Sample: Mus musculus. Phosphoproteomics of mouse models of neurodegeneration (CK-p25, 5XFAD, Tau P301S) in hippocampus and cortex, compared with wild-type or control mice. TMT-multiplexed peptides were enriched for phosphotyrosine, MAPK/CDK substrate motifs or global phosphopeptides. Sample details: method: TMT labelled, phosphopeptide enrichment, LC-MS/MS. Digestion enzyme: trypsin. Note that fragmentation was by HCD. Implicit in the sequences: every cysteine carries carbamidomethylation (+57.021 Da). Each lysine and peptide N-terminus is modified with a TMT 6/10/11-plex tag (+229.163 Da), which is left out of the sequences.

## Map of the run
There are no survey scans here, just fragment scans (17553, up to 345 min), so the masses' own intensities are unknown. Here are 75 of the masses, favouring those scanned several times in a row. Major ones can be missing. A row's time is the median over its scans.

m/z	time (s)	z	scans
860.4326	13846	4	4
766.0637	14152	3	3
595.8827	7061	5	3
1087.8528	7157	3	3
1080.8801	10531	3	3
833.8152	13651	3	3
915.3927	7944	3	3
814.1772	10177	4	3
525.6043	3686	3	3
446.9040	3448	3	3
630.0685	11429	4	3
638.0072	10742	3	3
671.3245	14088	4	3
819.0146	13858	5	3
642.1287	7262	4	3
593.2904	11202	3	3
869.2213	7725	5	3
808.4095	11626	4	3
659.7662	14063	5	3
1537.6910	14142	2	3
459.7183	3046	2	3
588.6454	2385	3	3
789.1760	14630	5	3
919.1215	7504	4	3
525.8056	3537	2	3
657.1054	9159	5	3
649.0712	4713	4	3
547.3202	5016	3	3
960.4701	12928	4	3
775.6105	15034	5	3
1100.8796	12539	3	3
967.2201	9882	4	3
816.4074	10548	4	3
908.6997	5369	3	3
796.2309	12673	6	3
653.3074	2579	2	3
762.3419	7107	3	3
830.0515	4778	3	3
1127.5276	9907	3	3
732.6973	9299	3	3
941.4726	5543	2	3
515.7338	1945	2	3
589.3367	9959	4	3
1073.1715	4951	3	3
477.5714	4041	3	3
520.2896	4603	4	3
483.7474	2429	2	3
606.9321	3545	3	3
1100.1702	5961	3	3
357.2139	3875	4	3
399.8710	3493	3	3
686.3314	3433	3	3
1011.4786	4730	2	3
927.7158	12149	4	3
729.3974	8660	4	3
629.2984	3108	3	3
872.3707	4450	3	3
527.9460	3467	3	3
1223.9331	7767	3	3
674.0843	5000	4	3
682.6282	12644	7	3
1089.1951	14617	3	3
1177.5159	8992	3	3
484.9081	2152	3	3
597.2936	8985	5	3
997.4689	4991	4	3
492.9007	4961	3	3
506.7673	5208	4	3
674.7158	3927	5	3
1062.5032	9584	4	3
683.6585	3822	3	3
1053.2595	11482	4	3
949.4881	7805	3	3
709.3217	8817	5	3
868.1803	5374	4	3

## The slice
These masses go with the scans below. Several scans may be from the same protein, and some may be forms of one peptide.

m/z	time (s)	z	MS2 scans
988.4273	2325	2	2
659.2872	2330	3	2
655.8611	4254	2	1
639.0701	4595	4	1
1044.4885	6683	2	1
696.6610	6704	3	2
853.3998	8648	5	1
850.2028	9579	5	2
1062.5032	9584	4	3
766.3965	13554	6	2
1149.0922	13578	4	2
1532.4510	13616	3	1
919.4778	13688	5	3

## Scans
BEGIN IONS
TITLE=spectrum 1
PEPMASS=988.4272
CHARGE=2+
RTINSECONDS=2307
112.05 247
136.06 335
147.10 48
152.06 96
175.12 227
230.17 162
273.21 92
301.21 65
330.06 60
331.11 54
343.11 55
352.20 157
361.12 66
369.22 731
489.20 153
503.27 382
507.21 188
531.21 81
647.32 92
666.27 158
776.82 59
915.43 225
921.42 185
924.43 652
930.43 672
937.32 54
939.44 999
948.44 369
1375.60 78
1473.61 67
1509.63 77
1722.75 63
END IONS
Annotated peaks:
y1	175.12
cleaved tag	230.17
a1	273.21
b1	301.21
y3-NH3	352.20
y3	369.22
b3	503.27
b5	647.32
parent-H3PO4++	939.44
y15-H3PO4	1375.60
Rank 1: ASDSGPSSSSSSSSS(ph)PPR (about even, 45%) or ASDSGPSS(ph)SSSSSSSPPR (less likely, 5%) or ASDSGPS(ph)SSSSSSSSPPR (less likely, 5%) or ASDSGPSSS(ph)SSSSSSPPR (less likely, 5%)
The fragments leave the site open.

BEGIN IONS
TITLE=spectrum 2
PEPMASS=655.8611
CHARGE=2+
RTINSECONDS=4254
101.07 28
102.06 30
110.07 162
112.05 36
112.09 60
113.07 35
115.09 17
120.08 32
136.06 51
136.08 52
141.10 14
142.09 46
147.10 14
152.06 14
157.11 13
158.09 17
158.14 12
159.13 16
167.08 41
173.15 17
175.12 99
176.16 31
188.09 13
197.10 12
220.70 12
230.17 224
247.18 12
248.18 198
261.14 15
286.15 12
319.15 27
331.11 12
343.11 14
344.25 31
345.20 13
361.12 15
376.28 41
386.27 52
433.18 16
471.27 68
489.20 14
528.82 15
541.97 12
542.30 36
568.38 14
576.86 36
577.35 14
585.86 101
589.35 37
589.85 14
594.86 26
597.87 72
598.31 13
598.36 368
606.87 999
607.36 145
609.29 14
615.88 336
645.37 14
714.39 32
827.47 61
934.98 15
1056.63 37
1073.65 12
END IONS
Annotated peaks:
Imm-R-NH3	112.09
y1-H2O	157.11
y1-NH3	158.09
y1	175.12
cleaved tag	230.17
b1	386.27
b3-H3PO4	568.38
parent-H3PO4++	606.87
y6	645.37
y7-H3PO4	714.39
y8-H3PO4	827.47
Rank 1: RLS(ph)LVSNGR (highly likely, 90%) or RLSLVS(ph)NGR (less likely, 5%)
The fragments leave the site open.

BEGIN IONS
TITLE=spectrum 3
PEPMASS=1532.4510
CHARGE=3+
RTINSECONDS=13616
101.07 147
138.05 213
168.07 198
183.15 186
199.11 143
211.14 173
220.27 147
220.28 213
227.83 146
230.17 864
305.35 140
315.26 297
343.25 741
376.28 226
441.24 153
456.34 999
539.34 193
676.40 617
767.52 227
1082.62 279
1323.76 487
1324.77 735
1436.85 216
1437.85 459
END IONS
Annotated peaks:
Imm-Q	101.07
internal IP-CO	183.15
internal PT	199.11
internal IP	211.14
cleaved tag	230.17
a1	315.26
b1	343.25
y1	376.28
internal PTLE	441.24
b2	456.34
y2	539.34
y3	676.40
b5	767.52
b8	1082.62
b10	1323.76
b10 isotope	1324.77
b11	1436.85
b11 isotope	1437.85
Rank 1: IIPTLEEGLQLPS(ph)PTATSQLPLESDAVECLNYQHYK selected as M+2 (less likely, 35%) or IIPTLEEGLQLPSPTATSQLPLES(ph)DAVECLNYQHYK selected as M+2 (less likely, 10%) or IIPTLEEGLQLPSPTATS(ph)QLPLESDAVECLNYQHYK selected as M+2 (less likely, 10%) or IIPTLEEGLQLPS(ph)PTATSQLPLESDAVECLN(deam)YQHYK selected as M+1 (less likely, 5%)

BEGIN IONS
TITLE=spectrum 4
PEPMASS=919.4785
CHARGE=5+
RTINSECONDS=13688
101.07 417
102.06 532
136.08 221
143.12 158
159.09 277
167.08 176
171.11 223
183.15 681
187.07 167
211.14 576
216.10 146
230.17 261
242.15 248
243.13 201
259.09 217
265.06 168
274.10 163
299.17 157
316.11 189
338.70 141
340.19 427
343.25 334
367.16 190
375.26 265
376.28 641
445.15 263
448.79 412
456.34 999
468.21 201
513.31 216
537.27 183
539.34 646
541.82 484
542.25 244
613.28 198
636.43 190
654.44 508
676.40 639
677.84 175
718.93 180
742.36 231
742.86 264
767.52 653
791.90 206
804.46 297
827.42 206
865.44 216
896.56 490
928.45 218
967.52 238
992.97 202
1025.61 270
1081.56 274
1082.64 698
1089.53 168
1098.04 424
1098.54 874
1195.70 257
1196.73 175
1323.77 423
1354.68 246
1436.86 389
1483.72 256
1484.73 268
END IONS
Annotated peaks:
Imm-Q	101.07
Imm-E	102.06
Imm-Y	136.08
internal GL-CO	143.12
internal GL	171.11
internal IP-CO	183.15
internal EG	187.07
internal IP	211.14
internal SQ	216.10
cleaved tag	230.17
internal LQ	242.15
internal LE	243.13
internal EE	259.09
internal PS(ph)	265.06
internal SDA	274.10
internal GLQ	299.17
internal EEG	316.11
y3++	338.70
internal PLE	340.19
b1	343.25
y1	376.28
b2	456.34
y2	539.34
internal PLESD	542.25
internal PLESDA	613.28
b4-H2O	636.43
b4	654.44
y3	676.40
y8++	677.84
y9++	742.36
y9++ isotope	742.86
b5	767.52
y10++	791.90
y4	804.46
y11++	827.42
b6	896.56
y13++	928.45
y5	967.52
y14++	992.97
b7	1025.61
y6	1081.56
b8	1082.64
y16-NH3++	1089.53
y16++	1098.04
y16++ isotope	1098.54
b9	1195.70
b10	1323.77
y8	1354.68
b11	1436.86
y9	1483.72
y9 isotope	1484.73
Rank 1: IIPTLEEGLQLPS(ph)PTATSQLPLESDAVECLNYQHYK (about even, 60%) or IIPTLEEGLQLPSPTATS(ph)QLPLESDAVECLNYQHYK (less likely, 15%) or IIPTLEEGLQLPSPT(ph)ATSQLPLESDAVECLNYQHYK (less likely, 10%) or IIPTLEEGLQLPSPTAT(ph)SQLPLESDAVECLNYQHYK (less likely, 10%)
The fragments leave the site open.

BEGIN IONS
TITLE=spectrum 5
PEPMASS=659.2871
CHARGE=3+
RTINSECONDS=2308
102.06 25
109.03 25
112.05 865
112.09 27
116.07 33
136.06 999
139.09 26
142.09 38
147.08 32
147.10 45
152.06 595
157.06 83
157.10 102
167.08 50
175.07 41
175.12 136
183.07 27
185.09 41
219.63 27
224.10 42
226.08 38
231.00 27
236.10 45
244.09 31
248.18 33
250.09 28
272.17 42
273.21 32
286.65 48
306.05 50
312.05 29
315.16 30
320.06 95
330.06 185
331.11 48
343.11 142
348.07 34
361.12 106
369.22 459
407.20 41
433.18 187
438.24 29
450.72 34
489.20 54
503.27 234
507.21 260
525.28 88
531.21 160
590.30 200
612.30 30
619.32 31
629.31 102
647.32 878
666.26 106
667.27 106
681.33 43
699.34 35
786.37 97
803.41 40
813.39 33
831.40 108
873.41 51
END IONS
Annotated peaks:
Imm-R-NH3	112.09
y1	175.12
y4-H3PO4++	219.63
y2	272.17
a1	273.21
y3	369.22
y4-H3PO4	438.24
b3	503.27
y5-H3PO4	525.28
b4	590.30
y6-H3PO4	612.30
a5	619.32
b5-H2O	629.31
b5	647.32
y7-H3PO4	699.34
y8-H3PO4	786.37
a7	803.41
b7-H2O	813.39
b7	831.40
y9-H3PO4	873.41
Rank 1: ASDSGPSSSSSSSSS(ph)PPR (highly likely, 95%)

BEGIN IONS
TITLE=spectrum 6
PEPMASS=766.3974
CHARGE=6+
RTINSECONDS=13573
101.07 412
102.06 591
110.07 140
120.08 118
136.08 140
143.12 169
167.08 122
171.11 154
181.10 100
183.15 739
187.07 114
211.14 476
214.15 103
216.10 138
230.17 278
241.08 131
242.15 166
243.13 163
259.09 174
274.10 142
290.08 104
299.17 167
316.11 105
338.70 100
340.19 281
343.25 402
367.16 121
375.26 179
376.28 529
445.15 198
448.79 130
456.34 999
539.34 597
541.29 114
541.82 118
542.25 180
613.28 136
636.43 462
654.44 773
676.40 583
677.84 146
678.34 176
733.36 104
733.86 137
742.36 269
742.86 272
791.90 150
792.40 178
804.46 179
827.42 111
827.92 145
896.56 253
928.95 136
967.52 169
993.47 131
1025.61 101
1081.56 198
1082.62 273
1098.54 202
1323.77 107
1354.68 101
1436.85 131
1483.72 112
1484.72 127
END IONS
Annotated peaks:
Imm-Q	101.07
Imm-E	102.06
Imm-H	110.07
Imm-Y	136.08
internal GL-CO	143.12
internal GL	171.11
internal IP-CO	183.15
internal EG	187.07
internal IP	211.14
internal LQ-CO	214.15
internal SQ	216.10
cleaved tag	230.17
internal EE-H2O	241.08
internal LQ	242.15
internal LE	243.13
internal EE	259.09
internal SDA	274.10
internal EC	290.08
internal GLQ	299.17
internal EEG	316.11
y3++	338.70
internal PLE	340.19
b1	343.25
y1	376.28
b2	456.34
y2	539.34
y6++	541.29
internal PLESD	542.25
internal PLESDA	613.28
b4-H2O	636.43
b4	654.44
y3	676.40
y8++	677.84
y8++ isotope	678.34
y9-H2O++	733.36
y9-H2O++ isotope	733.86
y9++	742.36
y9++ isotope	742.86
y10++	791.90
y10++ isotope	792.40
y4	804.46
y11++	827.42
y11++ isotope	827.92
b6	896.56
y5	967.52
b7	1025.61
y6	1081.56
b8	1082.62
b10	1323.77
y8	1354.68
b11	1436.85
y9	1483.72
y9 isotope	1484.72
Rank 1: IIPTLEEGLQLPS(ph)PTATSQLPLESDAVECLNYQHYK (about even, 55%) or IIPTLEEGLQLPSPTATSQLPLES(ph)DAVECLNYQHYK (less likely, 15%) or IIPTLEEGLQLPSPTATS(ph)QLPLESDAVECLNYQHYK (less likely, 10%) or IIPTLEEGLQLPSPT(ph)ATSQLPLESDAVECLNYQHYK (less likely, 5%)
The fragments leave the site open.

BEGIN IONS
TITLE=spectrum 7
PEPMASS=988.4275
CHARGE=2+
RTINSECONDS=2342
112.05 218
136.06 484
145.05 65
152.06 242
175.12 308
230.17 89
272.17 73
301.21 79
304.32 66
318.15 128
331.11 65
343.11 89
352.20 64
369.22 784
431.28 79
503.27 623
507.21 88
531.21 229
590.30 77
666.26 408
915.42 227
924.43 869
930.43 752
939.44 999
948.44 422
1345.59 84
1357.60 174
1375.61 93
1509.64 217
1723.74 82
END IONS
Annotated peaks:
y1	175.12
cleaved tag	230.17
y2	272.17
b1	301.21
y3-NH3	352.20
y3	369.22
b3	503.27
b4	590.30
parent-H3PO4++	939.44
y15-H3PO4	1375.61
b15-H3PO4	1509.64
Rank 1: ASDSGPSSSSSSSSS(ph)PPR (about even, 50%) or ASDSGPSS(ph)SSSSSSSPPR (less likely, 5%) or ASDSGPSSSSSS(ph)SSSPPR (less likely, 5%) or ASDSGPSSS(ph)SSSSSSPPR (less likely, 5%)
The fragments leave the site open.

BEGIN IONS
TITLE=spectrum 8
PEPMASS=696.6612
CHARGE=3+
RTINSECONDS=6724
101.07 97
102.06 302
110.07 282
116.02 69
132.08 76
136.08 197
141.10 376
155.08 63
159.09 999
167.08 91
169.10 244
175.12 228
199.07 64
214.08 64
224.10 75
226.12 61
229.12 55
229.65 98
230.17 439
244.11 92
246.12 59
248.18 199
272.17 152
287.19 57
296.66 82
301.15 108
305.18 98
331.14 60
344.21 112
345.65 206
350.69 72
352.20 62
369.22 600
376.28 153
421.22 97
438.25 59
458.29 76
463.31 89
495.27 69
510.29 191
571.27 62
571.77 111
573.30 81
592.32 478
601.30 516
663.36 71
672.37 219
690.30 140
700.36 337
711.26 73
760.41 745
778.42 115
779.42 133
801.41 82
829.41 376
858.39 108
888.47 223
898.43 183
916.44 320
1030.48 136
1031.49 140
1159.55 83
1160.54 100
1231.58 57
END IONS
Annotated peaks:
Imm-E	102.06
internal AP-CO	141.10
internal GP	155.08
Imm-W	159.09
internal AP	169.10
y1	175.12
internal GAP	226.12
internal VE	229.12
cleaved tag	230.17
internal WG	244.11
y2	272.17
b1	287.19
y6-H3PO4++	296.66
internal SWG	331.14
b2	344.21
y6++	345.65
y3-NH3	352.20
y3	369.22
y4-H3PO4	438.25
y5-H3PO4	495.27
a4	573.30
y6-H3PO4	592.32
b4	601.30
y7-H3PO4	663.36
a5	672.37
y6	690.30
b5	700.36
y8-H3PO4	760.41
a6	801.41
b6	829.41
y8	858.39
y10-H3PO4	888.47
b7-H2O	898.43
b7	916.44
b9	1159.55
b9 isotope	1160.54
Rank 1: GGPCVESWGAPAPGS(ph)PPR (almost certain, 99%)

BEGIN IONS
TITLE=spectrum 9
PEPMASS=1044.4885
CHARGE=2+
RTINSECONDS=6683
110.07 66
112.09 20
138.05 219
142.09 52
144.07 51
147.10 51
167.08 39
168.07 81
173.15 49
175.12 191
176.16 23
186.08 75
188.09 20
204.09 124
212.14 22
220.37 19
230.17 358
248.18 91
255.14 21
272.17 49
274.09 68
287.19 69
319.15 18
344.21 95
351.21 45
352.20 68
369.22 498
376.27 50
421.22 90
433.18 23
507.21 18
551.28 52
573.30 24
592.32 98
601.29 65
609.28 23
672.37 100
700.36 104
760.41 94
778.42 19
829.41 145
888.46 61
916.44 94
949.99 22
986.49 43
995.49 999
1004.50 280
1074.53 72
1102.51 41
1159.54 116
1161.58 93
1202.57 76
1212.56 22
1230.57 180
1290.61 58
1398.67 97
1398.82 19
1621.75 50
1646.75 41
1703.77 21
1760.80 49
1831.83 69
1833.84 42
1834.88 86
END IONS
Same neutral mass as scan 8, at another charge. The peaks in common include scan 8's b4, b5, b6, b7, b9, y1, y2 and y3.
Annotated peaks:
Imm-R-NH3	112.09
y1	175.12
cleaved tag	230.17
y2-NH3	255.14
y2	272.17
b1	287.19
b2	344.21
y3-H2O	351.21
y3-NH3	352.20
y3	369.22
a4	573.30
y6-H3PO4	592.32
b4	601.29
a5	672.37
b5	700.36
y8-H3PO4	760.41
b6	829.41
y10-H3PO4	888.46
b7	916.44
parent-H3PO4++	995.49
b8	1102.51
b9	1159.54
y12-H3PO4	1161.58
a10	1202.57
b10-H2O	1212.56
b10	1230.57
y13-H3PO4	1290.61
b12	1398.67
b15-H3PO4	1621.75
Rank 1: GGPCVESWGAPAPGS(ph)PPR (almost certain, 99%)

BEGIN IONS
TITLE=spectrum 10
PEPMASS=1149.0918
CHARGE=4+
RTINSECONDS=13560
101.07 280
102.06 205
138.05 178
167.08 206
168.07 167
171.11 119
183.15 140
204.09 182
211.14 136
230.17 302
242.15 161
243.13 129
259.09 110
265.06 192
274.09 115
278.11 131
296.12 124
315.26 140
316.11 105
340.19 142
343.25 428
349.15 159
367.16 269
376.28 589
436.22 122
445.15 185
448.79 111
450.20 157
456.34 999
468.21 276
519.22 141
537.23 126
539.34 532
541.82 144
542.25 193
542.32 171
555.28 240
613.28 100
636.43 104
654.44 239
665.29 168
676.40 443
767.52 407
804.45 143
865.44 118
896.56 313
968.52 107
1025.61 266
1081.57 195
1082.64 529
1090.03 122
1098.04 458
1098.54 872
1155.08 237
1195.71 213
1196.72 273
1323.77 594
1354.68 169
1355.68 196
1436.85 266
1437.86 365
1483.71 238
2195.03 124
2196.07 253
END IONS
Annotated peaks:
Imm-Q	101.07
Imm-E	102.06
internal GL	171.11
internal IP-CO	183.15
internal IP	211.14
cleaved tag	230.17
internal LQ	242.15
internal LE	243.13
internal EE	259.09
internal PS(ph)	265.06
internal NY	278.11
a1	315.26
internal EEG	316.11
internal PLE	340.19
b1	343.25
y1	376.28
b2	456.34
y2	539.34
internal PLESD	542.25
internal PLESDA	613.28
b4-H2O	636.43
b4	654.44
y3	676.40
b5	767.52
y4	804.45
b6	896.56
b7	1025.61
y6	1081.57
b8	1082.64
y16++	1098.04
y16++ isotope	1098.54
b9	1195.71
b10	1323.77
y8	1354.68
y8 isotope	1355.68
b11	1436.85
b11 isotope	1437.86
y9	1483.71
y16	2195.03
Rank 1: IIPTLEEGLQLPS(ph)PTATSQLPLESDAVECLNYQHYK (more likely than not, 65%) or IIPTLEEGLQLPSPTATS(ph)QLPLESDAVECLNYQHYK (less likely, 15%) or IIPTLEEGLQLPSPT(ph)ATSQLPLESDAVECLNYQHYK (less likely, 10%) or IIPTLEEGLQLPSPTAT(ph)SQLPLESDAVECLNYQHYK (less likely, 10%)
The fragments leave the site open.

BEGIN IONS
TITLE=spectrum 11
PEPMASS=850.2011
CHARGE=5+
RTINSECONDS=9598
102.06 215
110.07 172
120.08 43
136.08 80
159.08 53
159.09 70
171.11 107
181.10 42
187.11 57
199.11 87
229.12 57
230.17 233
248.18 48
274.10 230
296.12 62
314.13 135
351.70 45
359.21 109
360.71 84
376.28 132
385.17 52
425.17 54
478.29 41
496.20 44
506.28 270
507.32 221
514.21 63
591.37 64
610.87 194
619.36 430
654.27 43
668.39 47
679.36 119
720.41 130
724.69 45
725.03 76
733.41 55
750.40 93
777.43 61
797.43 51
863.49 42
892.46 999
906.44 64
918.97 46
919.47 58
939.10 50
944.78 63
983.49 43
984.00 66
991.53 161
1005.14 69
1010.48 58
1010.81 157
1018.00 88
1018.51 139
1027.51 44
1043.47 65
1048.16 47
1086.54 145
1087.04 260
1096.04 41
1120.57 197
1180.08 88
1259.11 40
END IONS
Annotated peaks:
Imm-E	102.06
Imm-H	110.07
Imm-F	120.08
internal TG	159.08
Imm-W	159.09
internal PT-CO	171.11
internal PT-H2O	181.10
internal PT	199.11
internal VE	229.12
cleaved tag	230.17
internal TGD	274.10
internal PTD-H2O	296.12
internal PTD	314.13
b1	359.21
y1	376.28
internal PTDA	385.17
a2	478.29
b2	506.28
y2	507.32
internal PTDAE	514.21
a3	591.37
y7++	610.87
b3	619.36
y8++	668.39
y4	679.36
b4	720.41
y5	750.40
b5	777.43
y10++	797.43
y6	863.49
b6	892.46
y12++	918.97
y12++ isotope	919.47
y13++	983.49
y13++ isotope	984.00
b7	991.53
y14-H3PO4++	1018.00
y14-H3PO4++ isotope	1018.51
y15-H3PO4++	1086.54
y15-H3PO4++ isotope	1087.04
b8	1120.57
Rank 1: EFITGDVEPTDAESAWHS(ph)ENEEEDKLAGDMK (highly likely, 95%)

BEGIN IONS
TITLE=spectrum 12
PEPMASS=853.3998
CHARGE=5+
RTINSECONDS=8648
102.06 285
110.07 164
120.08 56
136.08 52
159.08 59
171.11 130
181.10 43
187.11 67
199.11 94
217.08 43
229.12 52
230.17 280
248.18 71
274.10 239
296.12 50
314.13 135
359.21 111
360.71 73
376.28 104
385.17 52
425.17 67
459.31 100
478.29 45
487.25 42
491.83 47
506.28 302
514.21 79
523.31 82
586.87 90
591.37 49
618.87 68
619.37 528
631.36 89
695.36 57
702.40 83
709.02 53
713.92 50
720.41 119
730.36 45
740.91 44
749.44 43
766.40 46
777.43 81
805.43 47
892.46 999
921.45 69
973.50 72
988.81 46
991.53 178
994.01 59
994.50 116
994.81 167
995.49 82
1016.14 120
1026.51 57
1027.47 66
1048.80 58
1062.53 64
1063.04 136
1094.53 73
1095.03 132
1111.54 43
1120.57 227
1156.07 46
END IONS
Compared with scan 11, this peptide measures about 15.99 Da heavier. Shared peaks include that scan's b2, b3, b4, b5, b6, b7, b8 and y1. Shifted by that mass, divided by the ion's charge: that scan's y2 to 523.31, y4 to 695.36, y5 to 766.40, y7++ to 618.87, y10++ to 805.43.
Annotated peaks:
Imm-E	102.06
Imm-H	110.07
Imm-F	120.08
internal TG	159.08
internal PT-CO	171.11
internal PT-H2O	181.10
internal PT	199.11
internal TD	217.08
internal VE	229.12
cleaved tag	230.17
internal TGD	274.10
internal PTD-H2O	296.12
internal PTD	314.13
b1	359.21
y1	376.28
internal PTDA	385.17
y2-CH4SO	459.31
a2	478.29
b2	506.28
internal PTDAE	514.21
y2	523.31
y7-CH4SO++	586.87
a3	591.37
y7++	618.87
b3	619.37
y4-CH4SO	631.36
y4	695.36
b4-H2O	702.40
b4	720.41
y9++	740.91
a5	749.44
y5	766.40
b5	777.43
y10++	805.43
b6	892.46
b7	991.53
y15-H3PO4++	1094.53
y15-H3PO4++ isotope	1095.03
b8	1120.57
Rank 1: EFITGDVEPTDAESAWHS(ph)ENEEEDKLAGDM(ox)K (more likely than not, 65%) or EFITGDVEPTDAES(ph)AWHSENEEEDKLAGDM(ox)K (less likely, 20%) or EFITGDVEPT(ph)DAESAWHSENEEEDKLAGDM(ox)K (less likely, 10%)
The fragments leave the site open.

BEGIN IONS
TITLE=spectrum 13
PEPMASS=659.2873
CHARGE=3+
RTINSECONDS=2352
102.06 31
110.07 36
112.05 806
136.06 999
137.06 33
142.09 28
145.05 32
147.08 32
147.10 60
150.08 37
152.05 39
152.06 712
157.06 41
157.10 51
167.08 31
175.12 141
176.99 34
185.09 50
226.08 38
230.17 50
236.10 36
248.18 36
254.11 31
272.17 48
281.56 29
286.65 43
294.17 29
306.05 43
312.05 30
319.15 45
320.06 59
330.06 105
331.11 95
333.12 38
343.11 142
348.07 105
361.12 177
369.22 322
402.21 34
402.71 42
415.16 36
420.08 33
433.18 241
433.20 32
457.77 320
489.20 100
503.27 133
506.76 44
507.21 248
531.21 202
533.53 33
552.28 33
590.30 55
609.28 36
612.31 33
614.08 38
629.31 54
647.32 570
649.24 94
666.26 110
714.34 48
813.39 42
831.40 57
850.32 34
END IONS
The same precursor as scan 5. The peaks in common include that scan's b3, b4, b5, b7, y1, y2 and y3.
Annotated peaks:
y1	175.12
cleaved tag	230.17
y2	272.17
y3	369.22
b3	503.27
b4	590.30
y6-H3PO4	612.31
b5-H2O	629.31
b5	647.32
b7-H2O	813.39
b7	831.40
Rank 1: ASDSGPSSSSSSSSS(ph)PPR (about even, 50%) or ASDSGPSSSSSSS(ph)SSPPR (less likely, 10%) or ASDSGPSSSSSSSS(ph)SPPR (less likely, 10%) or ASDSGPSSSSSS(ph)SSSPPR (less likely, 5%)
The fragments leave the site open.

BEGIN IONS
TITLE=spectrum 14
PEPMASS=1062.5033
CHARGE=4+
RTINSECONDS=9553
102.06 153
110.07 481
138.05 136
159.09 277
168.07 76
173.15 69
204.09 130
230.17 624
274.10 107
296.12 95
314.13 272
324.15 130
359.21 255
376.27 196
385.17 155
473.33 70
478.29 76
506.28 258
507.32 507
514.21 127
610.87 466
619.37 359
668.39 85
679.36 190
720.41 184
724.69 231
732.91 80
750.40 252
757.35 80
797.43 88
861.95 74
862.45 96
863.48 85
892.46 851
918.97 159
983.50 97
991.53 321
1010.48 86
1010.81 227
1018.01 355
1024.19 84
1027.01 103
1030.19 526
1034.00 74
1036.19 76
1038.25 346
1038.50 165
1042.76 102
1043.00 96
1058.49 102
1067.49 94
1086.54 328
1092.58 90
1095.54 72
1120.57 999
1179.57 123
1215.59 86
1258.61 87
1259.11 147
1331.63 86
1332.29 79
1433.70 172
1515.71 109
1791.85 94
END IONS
The same neutral mass as scan 11, at another charge. Recurring here: scan 11's y4, y5, y6, y7++, y8++, y10++, y12++ and y13++.
Annotated peaks:
Imm-E	102.06
Imm-H	110.07
Imm-W	159.09
cleaved tag	230.17
internal TGD	274.10
internal PTD-H2O	296.12
internal PTD	314.13
internal WH	324.15
b1	359.21
y1	376.27
internal PTDA	385.17
a2	478.29
b2	506.28
y2	507.32
internal PTDAE	514.21
y7++	610.87
b3	619.37
y8++	668.39
y4	679.36
b4	720.41
y9++	732.91
y5	750.40
y15+++	757.35
y10++	797.43
y11++	861.95
y11++ isotope	862.45
y6	863.48
b6	892.46
y12++	918.97
y13++	983.50
b7	991.53
y14-H3PO4++	1018.01
y14-NH3++	1058.49
y15-H3PO4++	1086.54
a8	1092.58
b8	1120.57
y16-H3PO4++	1179.57
y18-H3PO4++	1258.61
y18-H3PO4++ isotope	1259.11
b11	1433.70
b15	1791.85
Rank 1: EFITGDVEPTDAESAWHS(ph)ENEEEDKLAGDMK (highly likely, 90%) or EFITGDVEPTDAES(ph)AWHSENEEEDKLAGDMK (less likely, 5%)
The fragments leave the site open.

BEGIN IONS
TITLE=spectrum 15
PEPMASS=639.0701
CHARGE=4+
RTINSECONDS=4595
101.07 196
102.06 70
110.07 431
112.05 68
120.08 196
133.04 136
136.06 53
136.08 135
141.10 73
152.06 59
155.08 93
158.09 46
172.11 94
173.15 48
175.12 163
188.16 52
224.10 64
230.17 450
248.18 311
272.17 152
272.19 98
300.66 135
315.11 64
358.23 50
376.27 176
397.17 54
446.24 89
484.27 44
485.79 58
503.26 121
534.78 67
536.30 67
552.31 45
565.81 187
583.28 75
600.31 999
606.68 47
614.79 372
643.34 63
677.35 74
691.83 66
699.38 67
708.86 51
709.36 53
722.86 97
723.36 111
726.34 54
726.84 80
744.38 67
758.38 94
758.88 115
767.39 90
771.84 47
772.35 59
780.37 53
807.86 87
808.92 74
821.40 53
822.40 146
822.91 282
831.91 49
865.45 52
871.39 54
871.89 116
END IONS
Annotated peaks:
Imm-Q	101.07
Imm-E	102.06
Imm-C(cam)	133.04
y1-NH3	158.09
y1	175.12
cleaved tag	230.17
y6++	300.66
internal CPG	315.11
b1	358.23
y4	446.24
b3-H3PO4	484.27
b5-H3PO4++	485.79
y5	503.26
b5++	534.78
b6-H3PO4++	565.81
y6-NH3	583.28
y6	600.31
b6++	614.79
b8++	691.83
y7	699.38
b9-H3PO4++	722.86
b9-H3PO4++ isotope	723.36
b10-H3PO4++	758.38
b10-H3PO4++ isotope	758.88
b9++	771.84
b9++ isotope	772.35
y15++	807.86
b11-H3PO4++	822.40
b11-H3PO4++ isotope	822.91
b11++	871.39
Rank 1: QGS(ph)KECPGCAQLVPGPSSR (almost certain, 99%)

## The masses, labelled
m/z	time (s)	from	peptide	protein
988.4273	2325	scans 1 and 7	ASDSGPSSSSSSSSS(ph)PPR (only a guess)	Dbn1, if the peptide is right
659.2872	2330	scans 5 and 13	ASDSGPSSSSSSSSS(ph)PPR	Dbn1
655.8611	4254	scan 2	RLS(ph)LVSNGR (site uncertain)	Nsmf
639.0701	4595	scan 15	QGS(ph)KECPGCAQLVPGPSSR	Nsmf
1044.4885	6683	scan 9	GGPCVESWGAPAPGS(ph)PPR	Camkk2
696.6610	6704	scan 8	GGPCVESWGAPAPGS(ph)PPR	Camkk2
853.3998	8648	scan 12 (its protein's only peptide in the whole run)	EFITGDVEPTDAESAWHS(ph)ENEEEDKLAGDM(ox)K (site uncertain)	Nap1l4 (rests on one peptide)
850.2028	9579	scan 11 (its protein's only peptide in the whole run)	EFITGDVEPTDAESAWHS(ph)ENEEEDKLAGDMK	Nap1l4 (rests on one peptide)
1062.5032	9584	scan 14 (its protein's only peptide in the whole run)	EFITGDVEPTDAESAWHS(ph)ENEEEDKLAGDMK (site uncertain)	Nap1l4 (rests on one peptide)
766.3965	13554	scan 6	IIPTLEEGLQLPS(ph)PTATSQLPLESDAVECLNYQHYK (site uncertain)	Hnrnpk
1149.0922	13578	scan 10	IIPTLEEGLQLPS(ph)PTATSQLPLESDAVECLNYQHYK (site uncertain)	Hnrnpk
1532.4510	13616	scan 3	IIPTLEEGLQLPS(ph)PTATSQLPLESDAVECLNYQHYK selected as M+2 (only a guess)	Hnrnpk, if the peptide is right
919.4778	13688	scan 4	IIPTLEEGLQLPS(ph)PTATSQLPLESDAVECLNYQHYK (site uncertain)	Hnrnpk

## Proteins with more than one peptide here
- Scans 2 and 15: 2 peptides of NMDA receptor synaptonuclear signaling and neuronal migration factor (Nsmf, Q99NF2). These scans cover residues 70-78 and 164-182 of its 532 residues.